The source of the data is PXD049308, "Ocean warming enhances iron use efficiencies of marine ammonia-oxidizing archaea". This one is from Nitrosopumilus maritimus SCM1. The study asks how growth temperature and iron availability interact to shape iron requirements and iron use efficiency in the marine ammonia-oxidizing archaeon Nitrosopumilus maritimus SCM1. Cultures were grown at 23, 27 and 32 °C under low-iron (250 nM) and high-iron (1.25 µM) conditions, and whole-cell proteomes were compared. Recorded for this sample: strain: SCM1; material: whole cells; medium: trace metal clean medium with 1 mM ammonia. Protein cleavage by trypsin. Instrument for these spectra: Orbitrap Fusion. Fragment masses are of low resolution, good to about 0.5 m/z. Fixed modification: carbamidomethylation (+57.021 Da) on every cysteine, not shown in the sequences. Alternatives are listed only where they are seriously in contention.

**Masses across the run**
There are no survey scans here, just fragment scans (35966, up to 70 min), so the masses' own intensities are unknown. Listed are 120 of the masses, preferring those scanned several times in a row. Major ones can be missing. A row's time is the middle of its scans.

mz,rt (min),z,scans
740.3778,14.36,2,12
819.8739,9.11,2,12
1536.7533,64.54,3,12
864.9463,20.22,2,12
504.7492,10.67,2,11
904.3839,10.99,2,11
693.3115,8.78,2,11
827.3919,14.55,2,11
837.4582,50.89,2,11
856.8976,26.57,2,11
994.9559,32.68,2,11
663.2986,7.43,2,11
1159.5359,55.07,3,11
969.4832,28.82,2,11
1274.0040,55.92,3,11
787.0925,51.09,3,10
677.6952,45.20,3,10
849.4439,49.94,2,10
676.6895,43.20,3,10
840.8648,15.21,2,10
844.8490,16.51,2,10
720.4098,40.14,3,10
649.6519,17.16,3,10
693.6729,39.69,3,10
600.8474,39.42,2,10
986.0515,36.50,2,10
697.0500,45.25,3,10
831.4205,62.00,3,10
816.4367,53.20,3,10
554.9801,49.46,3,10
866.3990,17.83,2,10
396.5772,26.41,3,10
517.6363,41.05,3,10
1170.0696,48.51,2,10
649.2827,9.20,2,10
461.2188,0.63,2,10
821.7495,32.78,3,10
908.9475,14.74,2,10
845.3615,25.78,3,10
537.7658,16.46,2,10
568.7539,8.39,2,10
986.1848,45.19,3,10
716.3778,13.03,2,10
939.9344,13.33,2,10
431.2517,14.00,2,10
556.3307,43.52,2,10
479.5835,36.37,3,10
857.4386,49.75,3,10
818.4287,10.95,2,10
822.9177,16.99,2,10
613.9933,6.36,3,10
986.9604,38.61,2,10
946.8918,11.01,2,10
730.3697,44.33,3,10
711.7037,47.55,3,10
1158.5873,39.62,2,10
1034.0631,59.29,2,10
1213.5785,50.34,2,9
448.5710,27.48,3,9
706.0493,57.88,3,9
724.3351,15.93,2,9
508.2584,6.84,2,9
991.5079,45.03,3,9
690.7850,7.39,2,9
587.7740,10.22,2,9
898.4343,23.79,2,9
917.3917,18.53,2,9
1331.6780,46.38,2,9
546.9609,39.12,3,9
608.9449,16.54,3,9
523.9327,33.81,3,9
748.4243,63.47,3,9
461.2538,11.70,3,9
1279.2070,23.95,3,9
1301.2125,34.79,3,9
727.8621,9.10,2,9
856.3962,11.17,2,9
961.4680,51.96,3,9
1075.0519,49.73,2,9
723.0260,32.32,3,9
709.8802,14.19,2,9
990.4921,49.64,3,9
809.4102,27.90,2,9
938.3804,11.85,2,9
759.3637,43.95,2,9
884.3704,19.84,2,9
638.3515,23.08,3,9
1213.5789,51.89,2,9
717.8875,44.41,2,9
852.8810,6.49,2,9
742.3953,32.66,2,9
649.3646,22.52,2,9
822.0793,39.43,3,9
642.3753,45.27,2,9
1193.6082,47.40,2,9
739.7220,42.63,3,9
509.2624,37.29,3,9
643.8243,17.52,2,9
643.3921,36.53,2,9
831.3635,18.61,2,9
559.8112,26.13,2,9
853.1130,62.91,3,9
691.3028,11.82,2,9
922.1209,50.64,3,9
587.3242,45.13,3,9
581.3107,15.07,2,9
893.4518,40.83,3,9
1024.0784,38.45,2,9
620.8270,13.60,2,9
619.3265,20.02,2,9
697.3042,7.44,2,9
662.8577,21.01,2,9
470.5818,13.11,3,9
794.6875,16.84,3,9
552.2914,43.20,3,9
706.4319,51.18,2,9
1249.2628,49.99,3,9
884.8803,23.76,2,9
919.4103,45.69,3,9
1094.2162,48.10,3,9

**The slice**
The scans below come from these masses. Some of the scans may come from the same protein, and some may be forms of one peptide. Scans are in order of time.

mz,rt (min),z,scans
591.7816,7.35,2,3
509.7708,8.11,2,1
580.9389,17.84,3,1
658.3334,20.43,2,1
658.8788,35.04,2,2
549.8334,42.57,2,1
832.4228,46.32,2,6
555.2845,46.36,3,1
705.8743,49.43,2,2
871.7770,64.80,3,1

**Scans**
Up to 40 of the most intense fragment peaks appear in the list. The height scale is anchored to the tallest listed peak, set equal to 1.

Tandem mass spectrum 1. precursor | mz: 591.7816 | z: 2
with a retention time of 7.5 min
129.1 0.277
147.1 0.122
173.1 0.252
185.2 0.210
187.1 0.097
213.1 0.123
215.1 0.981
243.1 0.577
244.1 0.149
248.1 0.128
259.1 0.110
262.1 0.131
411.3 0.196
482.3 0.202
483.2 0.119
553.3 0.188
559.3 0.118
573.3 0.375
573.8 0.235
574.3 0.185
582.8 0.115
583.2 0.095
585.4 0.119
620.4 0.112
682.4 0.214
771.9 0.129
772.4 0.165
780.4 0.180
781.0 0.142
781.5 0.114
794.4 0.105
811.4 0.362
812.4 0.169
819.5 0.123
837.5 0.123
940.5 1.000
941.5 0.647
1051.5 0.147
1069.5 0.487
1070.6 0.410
Annotation:
  129.1 y1-H2O
  147.1 y1
  215.1 a2
  243.1 b2
  248.1 y2
  411.3 y3
  482.3 y4
  553.3 y5
  582.8 parent-H2O²⁺
  682.4 y6
  772.4 b7
  794.4 y7-NH3
  811.4 y7
  812.4 y7 isotope
  940.5 y8
  941.5 y8 isotope
  1051.5 y9-H2O
  1069.5 y9
  1070.6 y9 isotope
Best hit: IEEEEAAYTK
Reliability: confident, 99%
Other candidates: nothing close
Protein: Lipid-A-disaccharide synthase (Nmar_0093, A9A132)

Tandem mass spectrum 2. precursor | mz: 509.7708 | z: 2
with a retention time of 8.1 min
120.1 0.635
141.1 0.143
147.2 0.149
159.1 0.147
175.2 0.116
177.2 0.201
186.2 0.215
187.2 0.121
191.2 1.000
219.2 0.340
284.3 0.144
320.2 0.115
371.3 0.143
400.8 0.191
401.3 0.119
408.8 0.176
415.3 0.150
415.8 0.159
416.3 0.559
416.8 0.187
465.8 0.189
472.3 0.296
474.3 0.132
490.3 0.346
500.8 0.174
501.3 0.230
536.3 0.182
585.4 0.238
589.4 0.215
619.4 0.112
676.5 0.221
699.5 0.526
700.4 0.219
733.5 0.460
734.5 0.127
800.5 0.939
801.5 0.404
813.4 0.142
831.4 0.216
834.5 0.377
Annotation:
  120.1 imm. F
  147.2 y1
  191.2 a2
  219.2 b2
  284.3 y2
  320.2 b3
  371.3 y3
  400.8 y7²⁺
  416.3 b4-H2O
  472.3 y4
  474.3 y8²⁺
  500.8 parent-H2O²⁺
  585.4 y5
  699.5 y6
  700.4 y6 isotope
  800.5 y7
  801.5 y7 isotope
Best hit: AFTNLTSHK
Reliability: confident, 99%
Other candidates: nothing close
Protein: Large ribosomal subunit protein uL4 (rpl4, A9A5J3)

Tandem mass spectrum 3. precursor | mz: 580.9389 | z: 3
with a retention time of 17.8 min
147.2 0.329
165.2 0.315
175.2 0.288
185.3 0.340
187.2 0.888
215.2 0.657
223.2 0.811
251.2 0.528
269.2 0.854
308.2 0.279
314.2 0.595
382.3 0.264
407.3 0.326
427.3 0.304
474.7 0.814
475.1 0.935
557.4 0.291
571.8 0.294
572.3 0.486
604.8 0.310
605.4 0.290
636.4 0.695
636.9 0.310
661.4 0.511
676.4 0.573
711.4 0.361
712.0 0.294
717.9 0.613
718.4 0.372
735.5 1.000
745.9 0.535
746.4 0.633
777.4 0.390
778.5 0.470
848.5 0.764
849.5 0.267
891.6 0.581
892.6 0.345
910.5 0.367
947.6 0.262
Annotation:
  175.2 y1
  223.2 a2
  251.2 b2
  407.3 y7²⁺
  605.4 y5
  636.9 y11²⁺
  676.4 y6
  718.4 b13²⁺
  745.9 y13²⁺
  910.5 y8
Best hit: HIAFCDSPHAEAVMR
Reliability: confident, 99%
Other candidates: nothing close
Protein: Lipid-A-disaccharide synthase (Nmar_0093, A9A132)

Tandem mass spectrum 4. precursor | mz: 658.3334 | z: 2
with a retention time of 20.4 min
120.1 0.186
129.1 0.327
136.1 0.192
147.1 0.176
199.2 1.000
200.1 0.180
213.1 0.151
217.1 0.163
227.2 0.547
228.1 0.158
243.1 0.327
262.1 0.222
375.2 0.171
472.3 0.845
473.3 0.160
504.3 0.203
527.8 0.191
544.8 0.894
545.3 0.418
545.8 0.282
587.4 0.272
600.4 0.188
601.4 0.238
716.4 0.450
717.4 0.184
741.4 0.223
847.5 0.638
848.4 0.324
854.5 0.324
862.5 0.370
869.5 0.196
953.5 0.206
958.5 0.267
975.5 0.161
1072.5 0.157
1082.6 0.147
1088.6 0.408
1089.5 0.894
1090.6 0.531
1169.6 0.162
Annotation:
  129.1 y1-H2O
  147.1 y1
  199.2 a2
  227.2 b2
  262.1 y2
  375.2 y3
  472.3 y4
  473.3 y4 isotope
  545.3 y9²⁺
  587.4 y5
  600.4 b5
  716.4 y6
  717.4 y6 isotope
  847.5 y7
  848.4 y7 isotope
  958.5 y8-NH3
  975.5 y8
  1072.5 y9-NH3
  1089.5 y9
  1090.6 y9 isotope
  1169.6 b10
Best hit: ILNQMEDPIDK
Reliability: confident, 99%
Other candidates: nothing close
Protein: Lipid-A-disaccharide synthase (Nmar_0093, A9A132)

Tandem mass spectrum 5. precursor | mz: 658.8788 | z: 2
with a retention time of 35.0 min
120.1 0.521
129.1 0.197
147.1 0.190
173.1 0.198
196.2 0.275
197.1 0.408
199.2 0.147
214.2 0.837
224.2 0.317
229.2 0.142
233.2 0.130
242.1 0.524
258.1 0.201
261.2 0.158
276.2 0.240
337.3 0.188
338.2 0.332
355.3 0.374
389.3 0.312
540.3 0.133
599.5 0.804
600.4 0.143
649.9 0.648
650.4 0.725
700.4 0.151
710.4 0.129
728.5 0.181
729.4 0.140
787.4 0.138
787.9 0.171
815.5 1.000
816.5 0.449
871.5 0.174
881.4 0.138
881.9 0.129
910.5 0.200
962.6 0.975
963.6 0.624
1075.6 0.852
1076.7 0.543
Annotation:
  120.1 imm. F
  129.1 y1-H2O
  147.1 y1
  214.2 a2
  224.2 b2-H2O
  242.1 b2
  258.1 y2-H2O
  276.2 y2
  337.3 b3-H2O
  338.2 b3-NH3
  355.3 b3
  389.3 y3
  599.5 y5
  600.4 y5 isotope
  649.9 parent-H2O²⁺
  700.4 b6-H2O
  710.4 y6-H2O
  728.5 y6
  815.5 y7
  816.5 y7 isotope
  910.5 b8-H2O
  962.6 y8
  963.6 y8 isotope
  1075.6 y9
  1076.7 y9 isotope
Best hit: QLLFSEPIIEK
Reliability: confident, 99%
Other candidates: nothing close
Protein: Lipid-A-disaccharide synthase (Nmar_0093, A9A132)

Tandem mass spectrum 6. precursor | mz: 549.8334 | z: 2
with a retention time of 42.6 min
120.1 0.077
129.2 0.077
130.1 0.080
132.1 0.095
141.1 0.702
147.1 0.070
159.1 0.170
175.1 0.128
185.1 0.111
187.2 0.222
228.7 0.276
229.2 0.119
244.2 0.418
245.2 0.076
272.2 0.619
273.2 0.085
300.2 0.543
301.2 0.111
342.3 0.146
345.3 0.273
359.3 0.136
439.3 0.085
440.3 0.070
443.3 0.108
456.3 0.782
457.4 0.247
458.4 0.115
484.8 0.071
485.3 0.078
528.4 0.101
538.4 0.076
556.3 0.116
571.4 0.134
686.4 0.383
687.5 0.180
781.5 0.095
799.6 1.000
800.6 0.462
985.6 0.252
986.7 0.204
Annotation:
  129.2 y1-H2O
  130.1 y1-NH3
  147.1 y1
  159.1 imm. W
  244.2 y2
  272.2 a2
  300.2 b2
  345.3 y3
  458.4 y4
  528.4 b4
  571.4 y5
  686.4 y6
  687.5 y6 isotope
  781.5 y7-H2O
  799.6 y7
  800.6 y7 isotope
  985.6 y8
Best hit: IWIDILTPK
Reliability: confident, 99%
Other candidates: nothing close
Protein: Lipid-A-disaccharide synthase (Nmar_0093, A9A132)

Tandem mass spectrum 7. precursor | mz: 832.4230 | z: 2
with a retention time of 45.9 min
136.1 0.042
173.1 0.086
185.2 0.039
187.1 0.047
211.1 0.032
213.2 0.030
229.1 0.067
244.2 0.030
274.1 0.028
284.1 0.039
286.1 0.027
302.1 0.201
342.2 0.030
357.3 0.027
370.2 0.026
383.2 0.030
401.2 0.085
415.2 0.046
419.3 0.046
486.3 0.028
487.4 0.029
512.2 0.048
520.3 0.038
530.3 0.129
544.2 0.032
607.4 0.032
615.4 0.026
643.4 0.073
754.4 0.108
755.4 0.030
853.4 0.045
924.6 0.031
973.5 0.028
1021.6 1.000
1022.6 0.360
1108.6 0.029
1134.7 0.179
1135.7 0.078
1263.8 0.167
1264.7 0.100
Annotation:
  173.1 b2
  274.1 a3
  284.1 b3-H2O
  302.1 b3
  383.2 b4-H2O
  401.2 b4
  419.3 y3
  512.2 b5-H2O
  520.3 y4
  530.3 b5
  607.4 y5
  615.4 a6
  643.4 b6
  754.4 y6
  755.4 y6 isotope
  853.4 y7
  924.6 y8
  1021.6 y9
  1022.6 y9 isotope
  1134.7 y10
  1135.7 y10 isotope
  1263.8 y11
  1264.7 y11 isotope
Best hit: DGEVELPAVFSTPFR
Reliability: confident, 99%
Other candidates: nothing close
Protein: Large ribosomal subunit protein uL4 (rpl4, A9A5J3)

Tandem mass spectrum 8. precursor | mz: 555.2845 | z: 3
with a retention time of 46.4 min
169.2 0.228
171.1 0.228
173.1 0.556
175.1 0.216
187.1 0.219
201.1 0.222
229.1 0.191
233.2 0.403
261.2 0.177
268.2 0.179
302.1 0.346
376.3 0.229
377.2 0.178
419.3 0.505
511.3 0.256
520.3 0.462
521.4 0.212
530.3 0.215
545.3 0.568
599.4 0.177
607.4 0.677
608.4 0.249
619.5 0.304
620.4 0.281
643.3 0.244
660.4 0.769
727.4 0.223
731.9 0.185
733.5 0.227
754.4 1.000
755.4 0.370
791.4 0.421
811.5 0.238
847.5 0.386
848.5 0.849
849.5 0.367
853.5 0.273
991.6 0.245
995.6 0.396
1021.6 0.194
Same neutral mass as scan 7, in a different charge state and at about the same time. Shared peaks include that scan's b5, b6, y3, y4, y5, y6, y7 and y9.
Annotation:
  173.1 b2
  175.1 y1
  201.1 b4²⁺ or y3-H2O²⁺
  302.1 b3
  419.3 y3
  511.3 y9²⁺
  520.3 y4
  521.4 y4 isotope
  530.3 b5
  607.4 y5
  608.4 y5 isotope
  643.3 b6
  754.4 y6
  755.4 y6 isotope
  811.5 b8
  853.5 y7
  1021.6 y9
Best hit: DGEVELPAVFSTPFR
Reliability: confident, 99%
Other candidates: nothing close
Protein: Large ribosomal subunit protein uL4 (rpl4, A9A5J3)

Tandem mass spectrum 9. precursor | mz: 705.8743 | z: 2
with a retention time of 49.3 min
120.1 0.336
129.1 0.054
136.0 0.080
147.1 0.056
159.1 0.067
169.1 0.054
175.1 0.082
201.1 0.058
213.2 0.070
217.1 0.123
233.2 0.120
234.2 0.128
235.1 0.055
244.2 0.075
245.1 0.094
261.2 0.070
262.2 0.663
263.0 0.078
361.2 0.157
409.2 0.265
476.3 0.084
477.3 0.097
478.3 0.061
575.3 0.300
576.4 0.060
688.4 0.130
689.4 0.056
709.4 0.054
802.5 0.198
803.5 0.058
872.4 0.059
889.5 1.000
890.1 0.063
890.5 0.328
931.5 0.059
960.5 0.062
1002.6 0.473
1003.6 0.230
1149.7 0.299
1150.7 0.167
Annotation:
  175.1 y1
  234.2 a2
  244.2 b2-H2O
  245.1 b2-NH3
  262.2 b2
  361.2 y3
  409.2 b3
  476.3 y4
  575.3 y5
  576.4 y5 isotope
  688.4 y6
  689.4 y6 isotope
  802.5 y7
  803.5 y7 isotope
  872.4 y8-NH3
  889.5 y8
  1002.6 y9
  1003.6 y9 isotope
  1149.7 y10
  1150.7 y10 isotope
Best hit: FNFISNIVDSVR
Reliability: confident, 99%
Other candidates: nothing close
Protein: UDP-N-acetylglucosamine 2-epimerase domain-containing protein (Nmar_0147, A9A1S6)

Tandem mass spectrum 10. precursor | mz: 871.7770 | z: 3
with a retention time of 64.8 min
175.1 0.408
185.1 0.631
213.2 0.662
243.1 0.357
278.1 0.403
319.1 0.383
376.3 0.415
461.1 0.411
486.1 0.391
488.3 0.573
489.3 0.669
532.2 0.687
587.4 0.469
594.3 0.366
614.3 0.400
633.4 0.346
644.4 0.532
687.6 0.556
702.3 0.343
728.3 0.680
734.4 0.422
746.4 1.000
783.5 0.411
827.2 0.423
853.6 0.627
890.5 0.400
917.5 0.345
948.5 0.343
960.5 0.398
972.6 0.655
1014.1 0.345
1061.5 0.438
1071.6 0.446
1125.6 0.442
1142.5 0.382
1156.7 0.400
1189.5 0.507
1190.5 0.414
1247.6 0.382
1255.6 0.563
Annotation:
  175.1 a2
  488.3 y5
  587.4 y6
  827.2 b16²⁺
  1125.6 b11
  1189.5 y12
  1190.5 y12 isotope
Best hit: DSDANPLLGLELGQETDASVVGLNGK via the M+1 peak
Reliability: doubtful, 35%
Other candidates: nothing close
Protein: Small ribosomal subunit protein eS6 (rps6e, A9A110), if the peptide is right

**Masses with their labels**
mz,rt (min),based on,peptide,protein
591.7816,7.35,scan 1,IEEEEAAYTK,Lipid-A-disaccharide synthase (A9A132)
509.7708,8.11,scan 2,AFTNLTSHK,rpl4
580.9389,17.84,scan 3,HIAFCDSPHAEAVMR,Lipid-A-disaccharide synthase (A9A132)
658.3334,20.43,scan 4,ILNQMEDPIDK,Lipid-A-disaccharide synthase (A9A132)
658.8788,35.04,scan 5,QLLFSEPIIEK,Lipid-A-disaccharide synthase (A9A132)
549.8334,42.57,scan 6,IWIDILTPK,Lipid-A-disaccharide synthase (A9A132)
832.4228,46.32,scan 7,DGEVELPAVFSTPFR,rpl4
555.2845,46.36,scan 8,DGEVELPAVFSTPFR,rpl4
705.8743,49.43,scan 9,FNFISNIVDSVR,UDP-N-acetylglucosamine 2-epimerase domain-containing protein (A9A1S6)
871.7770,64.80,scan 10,DSDANPLLGLELGQETDASVVGLNGK via the M+1 peak (only a guess),"rps6e, if the peptide is right"

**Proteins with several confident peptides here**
- Scans 1, 3, 4, 5 and 6: 5 peptides of Lipid-A-disaccharide synthase (Nmar_0093, A9A132). These scans cover residues 3-22, 106-120, 186-195 and 325-335 of its 350 residues.
- Scans 2, 7 and 8: 2 peptides of Large ribosomal subunit protein uL4 (rpl4, A9A5J3). These scans cover residues 14-28 and 35-43 of its 271 residues.